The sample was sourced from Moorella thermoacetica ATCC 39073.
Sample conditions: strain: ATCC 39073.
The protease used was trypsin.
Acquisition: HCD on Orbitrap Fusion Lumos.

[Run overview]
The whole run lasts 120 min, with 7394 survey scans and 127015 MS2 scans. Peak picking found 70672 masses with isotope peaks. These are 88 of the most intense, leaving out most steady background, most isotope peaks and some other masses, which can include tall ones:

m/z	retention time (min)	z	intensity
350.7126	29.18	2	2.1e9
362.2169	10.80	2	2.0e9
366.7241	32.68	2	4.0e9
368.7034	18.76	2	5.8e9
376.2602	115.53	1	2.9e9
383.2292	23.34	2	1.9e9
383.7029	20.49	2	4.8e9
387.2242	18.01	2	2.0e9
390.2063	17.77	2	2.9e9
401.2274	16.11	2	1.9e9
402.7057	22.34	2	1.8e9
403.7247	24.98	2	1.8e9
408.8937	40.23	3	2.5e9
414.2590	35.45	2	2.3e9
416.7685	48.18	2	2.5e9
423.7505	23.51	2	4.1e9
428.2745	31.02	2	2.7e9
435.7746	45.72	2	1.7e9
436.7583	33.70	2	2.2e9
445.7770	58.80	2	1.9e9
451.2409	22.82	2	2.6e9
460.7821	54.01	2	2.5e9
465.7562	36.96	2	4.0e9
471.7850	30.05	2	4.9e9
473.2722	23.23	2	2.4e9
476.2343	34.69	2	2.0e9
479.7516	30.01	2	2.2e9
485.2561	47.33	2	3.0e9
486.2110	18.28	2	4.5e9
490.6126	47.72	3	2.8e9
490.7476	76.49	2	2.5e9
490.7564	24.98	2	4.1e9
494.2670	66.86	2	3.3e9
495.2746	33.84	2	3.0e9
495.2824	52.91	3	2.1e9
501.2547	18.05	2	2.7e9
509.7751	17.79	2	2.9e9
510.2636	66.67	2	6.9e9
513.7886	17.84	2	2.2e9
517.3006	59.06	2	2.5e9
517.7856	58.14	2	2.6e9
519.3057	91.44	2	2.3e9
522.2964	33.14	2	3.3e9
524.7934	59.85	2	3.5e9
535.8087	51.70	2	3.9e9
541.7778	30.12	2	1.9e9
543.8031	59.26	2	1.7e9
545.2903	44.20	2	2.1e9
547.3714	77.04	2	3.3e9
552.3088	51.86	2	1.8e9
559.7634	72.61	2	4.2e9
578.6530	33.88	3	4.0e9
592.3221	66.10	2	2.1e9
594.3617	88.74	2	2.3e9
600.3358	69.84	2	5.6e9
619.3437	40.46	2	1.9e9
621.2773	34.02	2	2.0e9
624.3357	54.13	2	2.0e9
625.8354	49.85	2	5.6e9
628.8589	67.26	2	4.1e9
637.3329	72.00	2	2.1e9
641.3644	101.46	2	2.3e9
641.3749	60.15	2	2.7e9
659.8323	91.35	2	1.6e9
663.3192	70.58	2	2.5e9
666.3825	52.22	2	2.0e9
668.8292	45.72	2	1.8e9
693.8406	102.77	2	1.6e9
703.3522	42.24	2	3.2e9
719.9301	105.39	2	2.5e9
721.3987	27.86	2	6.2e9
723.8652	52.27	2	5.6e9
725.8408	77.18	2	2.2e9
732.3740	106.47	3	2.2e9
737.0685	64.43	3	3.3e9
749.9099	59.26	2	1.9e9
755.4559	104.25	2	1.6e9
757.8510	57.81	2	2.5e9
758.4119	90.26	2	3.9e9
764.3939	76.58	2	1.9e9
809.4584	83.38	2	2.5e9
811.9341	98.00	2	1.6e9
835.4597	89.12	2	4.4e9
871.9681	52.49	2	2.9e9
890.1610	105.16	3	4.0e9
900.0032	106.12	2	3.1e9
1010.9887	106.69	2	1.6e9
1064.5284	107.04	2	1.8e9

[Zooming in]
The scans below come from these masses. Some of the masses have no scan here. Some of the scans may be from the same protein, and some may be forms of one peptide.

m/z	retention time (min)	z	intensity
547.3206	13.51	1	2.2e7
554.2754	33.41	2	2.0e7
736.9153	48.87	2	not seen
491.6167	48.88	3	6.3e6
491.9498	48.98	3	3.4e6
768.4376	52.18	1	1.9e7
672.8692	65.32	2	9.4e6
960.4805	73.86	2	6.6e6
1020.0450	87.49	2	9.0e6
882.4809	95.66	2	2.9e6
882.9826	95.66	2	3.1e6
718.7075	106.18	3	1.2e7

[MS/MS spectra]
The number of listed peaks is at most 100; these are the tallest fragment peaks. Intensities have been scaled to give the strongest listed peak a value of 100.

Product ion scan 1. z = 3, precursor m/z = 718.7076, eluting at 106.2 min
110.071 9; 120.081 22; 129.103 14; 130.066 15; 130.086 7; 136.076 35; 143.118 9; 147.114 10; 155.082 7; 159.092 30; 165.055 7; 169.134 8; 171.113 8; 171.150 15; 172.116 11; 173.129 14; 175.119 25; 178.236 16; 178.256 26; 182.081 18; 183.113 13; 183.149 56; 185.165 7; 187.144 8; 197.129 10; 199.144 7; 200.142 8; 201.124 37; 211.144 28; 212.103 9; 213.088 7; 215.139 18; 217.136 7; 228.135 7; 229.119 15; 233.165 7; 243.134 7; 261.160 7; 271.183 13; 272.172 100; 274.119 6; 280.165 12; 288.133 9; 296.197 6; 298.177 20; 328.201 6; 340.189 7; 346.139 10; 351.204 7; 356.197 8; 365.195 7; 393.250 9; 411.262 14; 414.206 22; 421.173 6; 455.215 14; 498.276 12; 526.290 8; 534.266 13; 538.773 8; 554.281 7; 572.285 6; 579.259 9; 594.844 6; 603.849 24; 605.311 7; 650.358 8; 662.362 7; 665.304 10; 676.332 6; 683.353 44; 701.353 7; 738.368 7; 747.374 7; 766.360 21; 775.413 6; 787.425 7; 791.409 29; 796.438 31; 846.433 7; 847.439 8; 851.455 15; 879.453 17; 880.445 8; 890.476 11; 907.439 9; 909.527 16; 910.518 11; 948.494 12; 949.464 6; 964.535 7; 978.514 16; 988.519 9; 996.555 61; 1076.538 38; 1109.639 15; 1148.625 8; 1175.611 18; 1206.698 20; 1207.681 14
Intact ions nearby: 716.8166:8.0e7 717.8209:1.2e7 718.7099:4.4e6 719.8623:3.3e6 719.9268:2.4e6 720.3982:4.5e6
Fragment ions:
* 175.119 = y1 +R
* 272.172 = y2 +P
* 534.266 = y4 +FD
* 665.304 = y5 +M
* 766.360 = y6 +T
* 879.453 = y7 +L
* 978.514 = y8 +V
* 846.433 = y15++
* 365.195 = b3 +HLN
* 662.362 = b6 +PSL
* 791.409 = b7 +E
* 890.476 = b8 +V
* 1076.538 = b10 +EG
* 538.773 = b10++
* 1175.611 = b11 +V
* 280.165 = int PSL-H2O
* 298.177 = int PSL
* 526.290 = int PSLEV
* 110.071 = Imm-H
* 120.081 = Imm-F
Call: HLNPSLEVEGVVLTMFDPR with an M+1 precursor (99%)

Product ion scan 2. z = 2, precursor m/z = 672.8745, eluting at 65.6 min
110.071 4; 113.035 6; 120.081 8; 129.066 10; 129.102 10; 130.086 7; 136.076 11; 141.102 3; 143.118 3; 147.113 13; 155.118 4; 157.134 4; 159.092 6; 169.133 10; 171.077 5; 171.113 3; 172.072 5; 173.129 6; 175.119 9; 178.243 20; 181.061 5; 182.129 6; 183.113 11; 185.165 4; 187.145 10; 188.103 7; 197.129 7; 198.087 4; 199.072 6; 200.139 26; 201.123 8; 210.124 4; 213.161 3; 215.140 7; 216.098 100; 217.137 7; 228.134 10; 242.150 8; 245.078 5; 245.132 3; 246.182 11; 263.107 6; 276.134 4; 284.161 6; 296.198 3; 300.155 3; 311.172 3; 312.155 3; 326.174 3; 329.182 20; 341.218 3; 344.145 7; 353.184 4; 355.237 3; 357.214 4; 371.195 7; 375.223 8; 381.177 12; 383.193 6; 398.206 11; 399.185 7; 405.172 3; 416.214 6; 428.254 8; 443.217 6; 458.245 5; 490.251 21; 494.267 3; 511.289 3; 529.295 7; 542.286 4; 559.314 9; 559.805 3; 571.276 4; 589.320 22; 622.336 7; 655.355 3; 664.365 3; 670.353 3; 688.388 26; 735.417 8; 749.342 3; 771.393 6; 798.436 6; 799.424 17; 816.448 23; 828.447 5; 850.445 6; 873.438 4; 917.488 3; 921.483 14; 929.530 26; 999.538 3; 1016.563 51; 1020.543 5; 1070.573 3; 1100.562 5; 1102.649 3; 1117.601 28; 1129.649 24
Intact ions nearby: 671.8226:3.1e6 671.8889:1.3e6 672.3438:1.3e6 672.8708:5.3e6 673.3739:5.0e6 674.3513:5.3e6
Fragment ions:
* 147.113 = y1 +K
* 246.182 = y2 +V
* 375.223 = y3 +E
* 490.251 = y4 +D
* 589.320 = y5 +V
* 688.388 = y6 +V
* 816.448 = y7 +Q
* 929.530 = y8 +L
* 1016.563 = y9 +S
* 1129.649 = y10 +L
* 216.098 = b2 +TN
* 329.182 = b3 +L
* 416.214 = b4 +S
* 529.295 = b5 +L
* 129.102 = y1-H2O
* 130.086 = y1-NH3
* 357.214 = y3-H2O
* 798.436 = y7-H2O
* 799.424 = y7-NH3
* 999.538 = y9-NH3
* 198.087 = b2-H2O
* 199.072 = b2-NH3
* 311.172 = b3-H2O
* 312.155 = b3-NH3
* 398.206 = b4-H2O
* 399.185 = b4-NH3
* 511.289 = b5-H2O
* 188.103 = a2
* 664.365 = p-NH3++
* 173.129 = int LS-CO
* 183.113 = int LS-H2O
* 201.123 = int LS
* 242.150 = int LQ
* 245.078 = int DE
* 341.218 = int LQV
* 344.145 = int VDE
* 428.254 = int NLSL
* 443.217 = int VVDE
Call: TNLSLQVVDEVK (99%)
Looks chimeric with: QVPVADLYAGVGR, charge 2, m/z 672.87; its peaks: y1 175.119, b2 228.134, y7 735.417, y8 850.445, y9 921.483, y10 1020.543, y11 1117.601

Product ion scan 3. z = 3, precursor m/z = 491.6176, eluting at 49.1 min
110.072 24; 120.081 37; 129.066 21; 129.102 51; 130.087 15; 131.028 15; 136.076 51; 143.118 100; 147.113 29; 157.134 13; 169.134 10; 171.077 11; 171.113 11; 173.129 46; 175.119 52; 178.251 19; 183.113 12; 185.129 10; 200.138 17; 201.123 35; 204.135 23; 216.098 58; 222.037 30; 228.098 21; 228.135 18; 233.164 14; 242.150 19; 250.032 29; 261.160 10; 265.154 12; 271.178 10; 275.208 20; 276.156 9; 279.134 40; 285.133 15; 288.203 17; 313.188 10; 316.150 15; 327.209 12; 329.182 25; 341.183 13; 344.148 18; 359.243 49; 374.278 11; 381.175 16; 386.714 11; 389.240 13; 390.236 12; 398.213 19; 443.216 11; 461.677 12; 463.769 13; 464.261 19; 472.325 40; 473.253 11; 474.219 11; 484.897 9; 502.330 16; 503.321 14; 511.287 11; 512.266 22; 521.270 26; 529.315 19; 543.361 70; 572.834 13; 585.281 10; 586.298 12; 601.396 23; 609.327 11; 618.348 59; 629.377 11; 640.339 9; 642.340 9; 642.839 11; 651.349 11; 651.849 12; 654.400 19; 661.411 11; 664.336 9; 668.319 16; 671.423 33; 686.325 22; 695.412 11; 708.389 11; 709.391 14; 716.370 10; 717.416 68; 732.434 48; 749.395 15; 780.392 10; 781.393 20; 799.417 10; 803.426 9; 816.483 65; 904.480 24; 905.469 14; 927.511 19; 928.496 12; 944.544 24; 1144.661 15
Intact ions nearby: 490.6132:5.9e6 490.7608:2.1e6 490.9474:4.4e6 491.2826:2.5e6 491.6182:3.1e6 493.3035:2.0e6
Against scan 2, the neutral mass is about 128.10 Da heavier. Shared peaks include that scan's b2, b3 and y1. Shifted by that mass: that scan's y2 to 374.278 (y3 here), y3 to 503.321 (y4 here), y4 to 618.348 (y5 here), y5 to 717.416 (y6 here), y6 to 816.483 (y7 here).
Fragment ions:
* 147.113 = y1 +K
* 275.208 = y2 +K
* 374.278 = y3 +V
* 503.321 = y4 +E
* 618.348 = y5 +D
* 717.416 = y6 +V
* 816.483 = y7 +V
* 944.544 = y8 +Q
* 529.315 = y9++ +L
* 1144.661 = y10 +S
* 572.834 = y10++
* 629.377 = y11++ +L
* 216.098 = b2 +TN
* 329.182 = b3 +L
* 129.102 = y1-H2O
* 130.087 = y1-NH3
* 927.511 = y8-NH3
* 463.769 = y8-H2O++
* 464.261 = y8-NH3++
* 511.287 = b5-H2O
* 344.148 = int VDE
* 443.216 = int VVDE
Call: TNLSLQVVDEVKK (99%)
Looks chimeric with: VGQHYTIQAIAIR, charge 3, m/z 490.61; its peaks: y1 175.119, y2 288.203, y3 359.243, y4 472.325, y5 543.361, b5 585.281, y6 671.423, b6 686.325, b7 799.417

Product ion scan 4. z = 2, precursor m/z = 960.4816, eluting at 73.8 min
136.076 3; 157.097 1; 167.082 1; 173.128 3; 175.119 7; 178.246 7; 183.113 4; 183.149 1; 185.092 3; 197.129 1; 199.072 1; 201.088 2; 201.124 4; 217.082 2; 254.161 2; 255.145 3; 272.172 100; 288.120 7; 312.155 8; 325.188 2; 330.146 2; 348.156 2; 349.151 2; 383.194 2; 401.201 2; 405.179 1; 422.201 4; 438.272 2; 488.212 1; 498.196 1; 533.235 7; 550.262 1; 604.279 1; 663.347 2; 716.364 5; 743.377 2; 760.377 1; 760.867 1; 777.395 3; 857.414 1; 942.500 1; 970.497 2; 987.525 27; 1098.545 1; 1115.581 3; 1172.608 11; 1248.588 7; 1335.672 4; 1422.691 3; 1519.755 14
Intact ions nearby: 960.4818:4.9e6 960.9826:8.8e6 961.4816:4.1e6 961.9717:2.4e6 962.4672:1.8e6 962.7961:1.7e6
Fragment ions:
* 175.119 = y1 +R
* 272.172 = y2 +P
* 550.262 = y4 +YD
* 663.347 = y5 +L
* 777.395 = y6 +N
* 987.525 = y8 +PI
* 1115.581 = y9 +Q
* 1172.608 = y10 +G
* 1335.672 = y11 +Y
* 1422.691 = y12 +S
* 1519.755 = y13 +P
* 760.377 = y13++
* 201.124 = b2 +LS
* 401.201 = b4 +EA
* 254.161 = y2-H2O
* 255.145 = y2-NH3
* 533.235 = y4-NH3
* 970.497 = y8-NH3
* 183.113 = b2-H2O
* 312.155 = b3-H2O
* 383.194 = b4-H2O
* 173.128 = a2
* 157.097 = int PS-CO
* 167.082 = int PS-H2O
* 185.092 = int PS
* 199.072 = int SE-H2O
* 201.088 = int EA
* 217.082 = int SE
* 288.120 = int SEA
* 325.188 = int PIN
* 330.146 = int PSY-H2O
* 348.156 = int PSY
* 349.151 = int YGQ
* 405.179 = int PSYG
* 438.272 = int PINL
* 716.364 = int PINLYD
* 136.076 = Imm-Y
Call: LSEAPSYGQPINLYDPR (99%)

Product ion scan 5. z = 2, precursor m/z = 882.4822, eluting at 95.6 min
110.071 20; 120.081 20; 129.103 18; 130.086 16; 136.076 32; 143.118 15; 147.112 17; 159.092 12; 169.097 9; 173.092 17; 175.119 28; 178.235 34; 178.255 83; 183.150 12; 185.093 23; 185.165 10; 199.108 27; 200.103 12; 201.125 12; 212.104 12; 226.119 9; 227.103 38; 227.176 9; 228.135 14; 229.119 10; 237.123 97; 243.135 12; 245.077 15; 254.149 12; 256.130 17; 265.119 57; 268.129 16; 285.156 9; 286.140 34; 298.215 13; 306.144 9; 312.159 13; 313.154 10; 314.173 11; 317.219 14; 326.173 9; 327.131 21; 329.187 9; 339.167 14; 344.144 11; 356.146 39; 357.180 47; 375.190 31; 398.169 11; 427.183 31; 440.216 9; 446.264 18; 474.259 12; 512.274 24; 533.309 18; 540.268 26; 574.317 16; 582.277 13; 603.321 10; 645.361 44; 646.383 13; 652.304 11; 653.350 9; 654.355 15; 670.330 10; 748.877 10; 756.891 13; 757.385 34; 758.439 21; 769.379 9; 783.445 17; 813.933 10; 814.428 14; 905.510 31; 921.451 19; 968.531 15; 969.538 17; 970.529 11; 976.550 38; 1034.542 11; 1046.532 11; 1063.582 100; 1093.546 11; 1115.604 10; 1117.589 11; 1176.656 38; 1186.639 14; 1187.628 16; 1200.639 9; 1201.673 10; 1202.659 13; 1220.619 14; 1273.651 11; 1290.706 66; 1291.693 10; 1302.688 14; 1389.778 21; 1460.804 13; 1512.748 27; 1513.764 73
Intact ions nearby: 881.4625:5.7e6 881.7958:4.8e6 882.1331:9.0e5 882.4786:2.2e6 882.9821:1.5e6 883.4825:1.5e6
Fragment ions:
* 147.112 = y1 +K
* 317.219 = y3 +GL
* 446.264 = y4 +E
* 574.317 = y5 +Q
* 645.361 = y6 +A
* 758.439 = y7 +I
* 905.510 = y8 +F
* 976.550 = y9 +A
* 1063.582 = y10 +S
* 1176.656 = y11 +L
* 1290.706 = y12 +N
* 1389.778 = y13 +V
* 1460.804 = y14 +A
* 375.190 = b4
* 474.259 = b5 +V
* 129.103 = y1-H2O
* 130.086 = y1-NH3
* 1046.532 = y10-NH3
* 185.093 = b2-H2O
* 286.140 = b3-H2O
* 357.180 = b4-H2O
* 285.156 = int AVN
* 306.144 = int SAF
* 120.081 = Imm-F
Call: TTTAVNLSAFIAQEGLK (99%)

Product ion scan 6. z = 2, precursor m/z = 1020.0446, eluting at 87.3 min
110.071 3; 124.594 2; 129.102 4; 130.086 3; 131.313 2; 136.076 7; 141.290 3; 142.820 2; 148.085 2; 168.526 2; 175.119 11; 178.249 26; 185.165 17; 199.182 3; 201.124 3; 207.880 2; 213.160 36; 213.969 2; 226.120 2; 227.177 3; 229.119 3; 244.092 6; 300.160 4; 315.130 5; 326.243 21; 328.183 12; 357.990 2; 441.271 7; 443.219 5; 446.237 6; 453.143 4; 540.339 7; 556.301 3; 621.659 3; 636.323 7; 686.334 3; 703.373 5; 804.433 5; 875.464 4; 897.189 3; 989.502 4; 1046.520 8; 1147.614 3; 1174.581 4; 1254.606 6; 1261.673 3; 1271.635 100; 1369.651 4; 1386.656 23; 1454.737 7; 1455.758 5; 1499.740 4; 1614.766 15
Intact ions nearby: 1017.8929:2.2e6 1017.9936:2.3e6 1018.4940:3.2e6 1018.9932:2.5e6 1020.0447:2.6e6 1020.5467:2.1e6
Fragment ions:
* 175.119 = y1 +R
* 446.237 = y4 +GVD
* 703.373 = y7 +SGL
* 804.433 = y8 +T
* 875.464 = y9 +A
* 989.502 = y10 +N
* 1046.520 = y11 +G
* 1174.581 = y12 +Q
* 1271.635 = y13 +P
* 636.323 = y13++
* 1386.656 = y14 +D
* 1499.740 = y15 +I
* 1614.766 = y16 +D
* 213.160 = b2 +VL
* 326.243 = b3 +L
* 540.339 = b5 +VD
* 1254.606 = y13-NH3
* 1369.651 = y14-NH3
* 1147.614 = b11-NH3
* 185.165 = a2
* 199.182 = int LL-CO
* 201.124 = int DI-CO
* 226.120 = int PQ
* 227.177 = int LL
* 229.119 = int DI
* 441.271 = int LLVD
Call: VLLVDIDPQGNATSGLGVDR (99%)

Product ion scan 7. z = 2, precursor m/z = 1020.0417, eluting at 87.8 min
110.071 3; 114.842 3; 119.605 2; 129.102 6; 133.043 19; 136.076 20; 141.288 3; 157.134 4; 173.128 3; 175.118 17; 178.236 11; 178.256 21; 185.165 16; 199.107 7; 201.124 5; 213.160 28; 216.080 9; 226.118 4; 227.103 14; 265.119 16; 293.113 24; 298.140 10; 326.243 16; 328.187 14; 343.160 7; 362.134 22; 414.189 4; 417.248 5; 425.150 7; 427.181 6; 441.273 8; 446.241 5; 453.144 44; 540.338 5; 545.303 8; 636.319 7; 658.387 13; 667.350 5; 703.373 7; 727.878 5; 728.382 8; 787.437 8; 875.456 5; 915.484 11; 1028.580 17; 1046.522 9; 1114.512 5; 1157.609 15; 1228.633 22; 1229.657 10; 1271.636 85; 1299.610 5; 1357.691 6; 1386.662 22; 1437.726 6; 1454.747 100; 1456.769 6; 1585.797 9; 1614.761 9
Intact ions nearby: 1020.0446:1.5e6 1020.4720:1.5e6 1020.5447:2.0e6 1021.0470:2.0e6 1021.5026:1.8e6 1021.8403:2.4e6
The same precursor as scan 6. Shared peaks include scan 6's y1, y7, y9, y11, y13, y13++, y14 and y16.
Fragment ions:
* 175.118 = y1 +R
* 703.373 = y7
* 875.456 = y9 +AT
* 1046.522 = y11 +GN
* 1271.636 = y13 +PQ
* 636.319 = y13++
* 1386.662 = y14 +D
* 1614.761 = y16 +DI
* 213.160 = b2 +VL
* 326.243 = b3 +L
* 540.338 = b5 +VD
* 185.165 = a2
* 328.187 = int LVD
* 441.273 = int LLVD
Call: VLLVDIDPQGNATSGLGVDR (99%)

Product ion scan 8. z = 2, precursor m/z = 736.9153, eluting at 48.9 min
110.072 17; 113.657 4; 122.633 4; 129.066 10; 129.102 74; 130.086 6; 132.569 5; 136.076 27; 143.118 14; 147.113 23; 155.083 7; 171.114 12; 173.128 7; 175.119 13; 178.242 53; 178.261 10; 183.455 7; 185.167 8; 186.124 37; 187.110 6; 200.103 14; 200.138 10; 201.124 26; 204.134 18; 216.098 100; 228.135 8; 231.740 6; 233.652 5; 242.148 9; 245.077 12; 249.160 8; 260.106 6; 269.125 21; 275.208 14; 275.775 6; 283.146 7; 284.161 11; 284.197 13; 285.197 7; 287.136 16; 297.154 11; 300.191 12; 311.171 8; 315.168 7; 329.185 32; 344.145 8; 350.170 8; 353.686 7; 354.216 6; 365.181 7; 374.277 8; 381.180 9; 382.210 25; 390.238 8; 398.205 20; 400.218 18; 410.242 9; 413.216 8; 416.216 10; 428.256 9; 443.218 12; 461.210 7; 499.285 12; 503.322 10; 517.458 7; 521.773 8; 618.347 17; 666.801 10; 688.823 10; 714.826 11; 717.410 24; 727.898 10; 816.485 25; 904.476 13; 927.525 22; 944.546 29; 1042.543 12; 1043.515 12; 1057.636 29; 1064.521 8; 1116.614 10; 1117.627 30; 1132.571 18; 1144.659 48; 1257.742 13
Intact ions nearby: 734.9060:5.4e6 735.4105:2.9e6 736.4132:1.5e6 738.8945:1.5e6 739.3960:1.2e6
The same neutral mass as scan 3, at another charge and at about the same time. Shared peaks include that scan's y2, y3, y4, y5, y6, y7, y8 and y10.
Fragment ions:
* 147.113 = y1 +K
* 275.208 = y2 +K
* 374.277 = y3 +V
* 503.322 = y4 +E
* 618.347 = y5 +D
* 717.410 = y6 +V
* 816.485 = y7 +V
* 944.546 = y8 +Q
* 1057.636 = y9 +L
* 1144.659 = y10 +S
* 1257.742 = y11 +L
* 216.098 = b2 +TN
* 329.185 = b3 +L
* 416.216 = b4 +S
* 129.102 = y1-H2O
* 130.086 = y1-NH3
* 927.525 = y8-NH3
* 311.171 = b3-H2O
* 398.205 = b4-H2O
* 297.154 = int NLS-H2O
* 315.168 = int NLS
* 344.145 = int VDE
* 443.218 = int VVDE
Call: TNLSLQVVDEVKK (90%)

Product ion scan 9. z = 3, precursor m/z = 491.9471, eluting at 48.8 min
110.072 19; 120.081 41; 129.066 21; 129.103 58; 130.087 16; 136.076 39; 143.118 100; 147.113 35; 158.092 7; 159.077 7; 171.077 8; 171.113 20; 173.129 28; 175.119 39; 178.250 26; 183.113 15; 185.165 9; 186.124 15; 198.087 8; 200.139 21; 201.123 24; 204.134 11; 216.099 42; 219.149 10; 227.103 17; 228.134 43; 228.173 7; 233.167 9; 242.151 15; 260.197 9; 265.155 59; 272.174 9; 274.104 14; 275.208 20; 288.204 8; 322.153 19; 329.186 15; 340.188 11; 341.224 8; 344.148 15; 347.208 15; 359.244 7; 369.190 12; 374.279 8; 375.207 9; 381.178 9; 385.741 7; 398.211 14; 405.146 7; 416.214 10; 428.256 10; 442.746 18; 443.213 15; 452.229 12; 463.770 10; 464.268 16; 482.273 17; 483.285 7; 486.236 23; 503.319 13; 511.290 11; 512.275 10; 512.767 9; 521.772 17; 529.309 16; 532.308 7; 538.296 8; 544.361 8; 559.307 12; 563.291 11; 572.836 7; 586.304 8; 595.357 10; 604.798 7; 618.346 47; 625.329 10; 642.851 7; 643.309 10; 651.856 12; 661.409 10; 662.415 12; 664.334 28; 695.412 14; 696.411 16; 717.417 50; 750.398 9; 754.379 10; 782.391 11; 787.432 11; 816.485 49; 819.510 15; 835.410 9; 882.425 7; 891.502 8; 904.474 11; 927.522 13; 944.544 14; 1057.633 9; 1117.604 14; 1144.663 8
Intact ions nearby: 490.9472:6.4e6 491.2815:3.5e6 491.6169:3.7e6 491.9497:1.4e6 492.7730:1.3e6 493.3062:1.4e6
Fragment ions:
* 147.113 = y1 +K
* 275.208 = y2 +K
* 374.279 = y3 +V
* 503.319 = y4 +E
* 618.346 = y5 +D
* 717.417 = y6 +V
* 816.485 = y7 +V
* 944.544 = y8 +Q
* 1057.633 = y9 +L
* 1144.663 = y10 +S
* 572.836 = y10++
* 216.099 = b2 +TN
* 329.186 = b3 +L
* 416.214 = b4 +S
* 129.103 = y1-H2O
* 130.087 = y1-NH3
* 927.522 = y8-NH3
* 463.770 = y8-H2O++
* 464.268 = y8-NH3++
* 198.087 = b2-H2O
* 511.290 = b5-H2O
* 512.275 = b5-NH3
* 344.148 = int VDE
* 443.213 = int VVDE
Call: TNLSLQVVDEVKK with an M+1 precursor (90%)

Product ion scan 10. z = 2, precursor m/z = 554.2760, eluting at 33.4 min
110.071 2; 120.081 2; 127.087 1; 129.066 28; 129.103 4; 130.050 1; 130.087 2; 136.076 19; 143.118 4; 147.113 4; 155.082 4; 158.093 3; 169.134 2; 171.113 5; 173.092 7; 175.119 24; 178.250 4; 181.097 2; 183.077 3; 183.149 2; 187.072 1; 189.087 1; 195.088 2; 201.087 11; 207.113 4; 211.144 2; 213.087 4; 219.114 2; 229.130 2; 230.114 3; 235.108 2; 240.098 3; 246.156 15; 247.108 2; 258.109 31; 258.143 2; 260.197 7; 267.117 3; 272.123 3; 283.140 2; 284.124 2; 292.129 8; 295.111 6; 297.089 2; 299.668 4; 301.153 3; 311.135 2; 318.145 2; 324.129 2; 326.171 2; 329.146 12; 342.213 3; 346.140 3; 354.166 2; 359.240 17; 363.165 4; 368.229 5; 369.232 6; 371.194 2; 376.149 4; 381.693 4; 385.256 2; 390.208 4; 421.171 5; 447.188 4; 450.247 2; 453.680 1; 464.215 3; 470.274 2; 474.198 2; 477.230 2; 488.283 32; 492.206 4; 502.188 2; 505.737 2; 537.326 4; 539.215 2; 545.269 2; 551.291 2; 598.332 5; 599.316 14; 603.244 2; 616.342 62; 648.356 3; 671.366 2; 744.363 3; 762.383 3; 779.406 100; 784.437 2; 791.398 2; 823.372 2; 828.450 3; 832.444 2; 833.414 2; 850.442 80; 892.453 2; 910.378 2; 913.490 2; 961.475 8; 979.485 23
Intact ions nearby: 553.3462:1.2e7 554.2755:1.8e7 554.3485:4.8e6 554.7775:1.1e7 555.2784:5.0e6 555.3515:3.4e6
Fragment ions:
* 175.119 = y1 +R
* 246.156 = y2 +A
* 359.240 = y3 +L
* 488.283 = y4 +E
* 616.342 = y5 +Q
* 779.406 = y6 +Y
* 390.208 = y6++
* 850.442 = y7 +A
* 979.485 = y8 +E
* 129.066 = b2 +GA
* 258.109 = b3 +E
* 329.146 = b4 +A
* 492.206 = b5 +Y
* 158.093 = y1-NH3
* 229.130 = y2-NH3
* 342.213 = y3-NH3
* 470.274 = y4-H2O
* 598.332 = y5-H2O
* 599.316 = y5-NH3
* 299.668 = y5-H2O++
* 762.383 = y6-NH3
* 381.693 = y6-NH3++
* 833.414 = y7-NH3
* 961.475 = y8-H2O
* 240.098 = b3-H2O
* 311.135 = b4-H2O
* 474.198 = b5-H2O
* 603.244 = b6-NH3
* 230.114 = a3
* 301.153 = a4
* 464.215 = a5
* 545.269 = p-H2O++
* 173.092 = int AE-CO
* 183.077 = int AE-H2O
* 201.087 = int AE
* 207.113 = int AY-CO
* 235.108 = int AY
* 272.123 = int AEA
* 292.129 = int YQ
* 363.165 = int AYQ
* 371.194 = int QEL
* 421.171 = int YQE
* 136.076 = Imm-Y
Call: GAEAYQELAR (99%)

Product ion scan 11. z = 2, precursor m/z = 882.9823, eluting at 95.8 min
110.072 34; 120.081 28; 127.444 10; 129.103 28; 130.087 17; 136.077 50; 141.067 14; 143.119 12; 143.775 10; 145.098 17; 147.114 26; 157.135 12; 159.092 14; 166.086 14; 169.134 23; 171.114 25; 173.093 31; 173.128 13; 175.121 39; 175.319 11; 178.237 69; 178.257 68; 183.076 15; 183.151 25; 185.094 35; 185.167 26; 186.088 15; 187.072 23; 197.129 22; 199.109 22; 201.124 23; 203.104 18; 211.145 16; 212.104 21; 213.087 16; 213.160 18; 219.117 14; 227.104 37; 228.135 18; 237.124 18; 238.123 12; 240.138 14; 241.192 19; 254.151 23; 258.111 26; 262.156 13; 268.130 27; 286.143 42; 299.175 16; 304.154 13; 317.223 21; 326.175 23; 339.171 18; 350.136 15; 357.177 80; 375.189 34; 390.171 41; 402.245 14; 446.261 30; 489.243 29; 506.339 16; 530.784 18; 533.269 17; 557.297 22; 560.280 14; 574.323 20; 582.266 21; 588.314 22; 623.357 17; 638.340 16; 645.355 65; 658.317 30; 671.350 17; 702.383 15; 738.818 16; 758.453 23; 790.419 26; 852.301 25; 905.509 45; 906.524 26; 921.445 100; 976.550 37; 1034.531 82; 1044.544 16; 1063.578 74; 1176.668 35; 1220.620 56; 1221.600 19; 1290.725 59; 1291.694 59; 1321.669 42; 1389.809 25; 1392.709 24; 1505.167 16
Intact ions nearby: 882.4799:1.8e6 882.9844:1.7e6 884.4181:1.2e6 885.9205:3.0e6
Fragment ions:
* 147.114 = y1 +K
* 317.223 = y3 +GL
* 446.261 = y4 +E
* 574.323 = y5 +Q
* 645.355 = y6 +A
* 758.453 = y7 +I
* 905.509 = y8 +F
* 976.550 = y9 +A
* 1063.578 = y10 +S
* 1176.668 = y11 +L
* 1290.725 = y12 +N
* 203.104 = b2 +TT
* 304.154 = b3 +T
* 375.189 = b4 +A
* 129.103 = y1-H2O
* 130.087 = y1-NH3
* 557.297 = y5-NH3
* 185.094 = b2-H2O
* 286.143 = b3-H2O
* 357.177 = b4-H2O
* 120.081 = Imm-F
Call: TTTAVNLSAFIAQEGLK with an M+1 precursor (95%)

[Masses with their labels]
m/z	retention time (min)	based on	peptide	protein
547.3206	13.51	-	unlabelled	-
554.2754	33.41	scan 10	GAEAYQELAR	Sporulation initiation inhibitor protein Soj (Q2RFJ1)
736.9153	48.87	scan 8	TNLSLQVVDEVKK	Sporulation initiation inhibitor protein Soj (Q2RFJ1)
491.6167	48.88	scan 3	TNLSLQVVDEVKK	Sporulation initiation inhibitor protein Soj (Q2RFJ1)
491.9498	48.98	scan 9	TNLSLQVVDEVKK with an M+1 precursor	Sporulation initiation inhibitor protein Soj (Q2RFJ1)
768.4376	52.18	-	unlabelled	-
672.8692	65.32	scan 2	TNLSLQVVDEVK	Sporulation initiation inhibitor protein Soj (Q2RFJ1)
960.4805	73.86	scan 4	LSEAPSYGQPINLYDPR	Sporulation initiation inhibitor protein Soj (Q2RFJ1)
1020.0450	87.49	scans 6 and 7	VLLVDIDPQGNATSGLGVDR	Sporulation initiation inhibitor protein Soj (Q2RFJ1)
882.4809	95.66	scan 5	TTTAVNLSAFIAQEGLK	Sporulation initiation inhibitor protein Soj (Q2RFJ1)
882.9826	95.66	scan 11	TTTAVNLSAFIAQEGLK with an M+1 precursor	Sporulation initiation inhibitor protein Soj (Q2RFJ1)
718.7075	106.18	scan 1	HLNPSLEVEGVVLTMFDPR with an M+1 precursor	Sporulation initiation inhibitor protein Soj (Q2RFJ1)

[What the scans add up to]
- Scans 1, 2, 3, 4, 5, 6, 7, 8, 9, 10 and 11: 7 peptides of Sporulation initiation inhibitor protein Soj (Moth_2516, Q2RFJ1). These scans cover residues 17-53, 171-202, 219-235 and 238-247 of its 253 residues.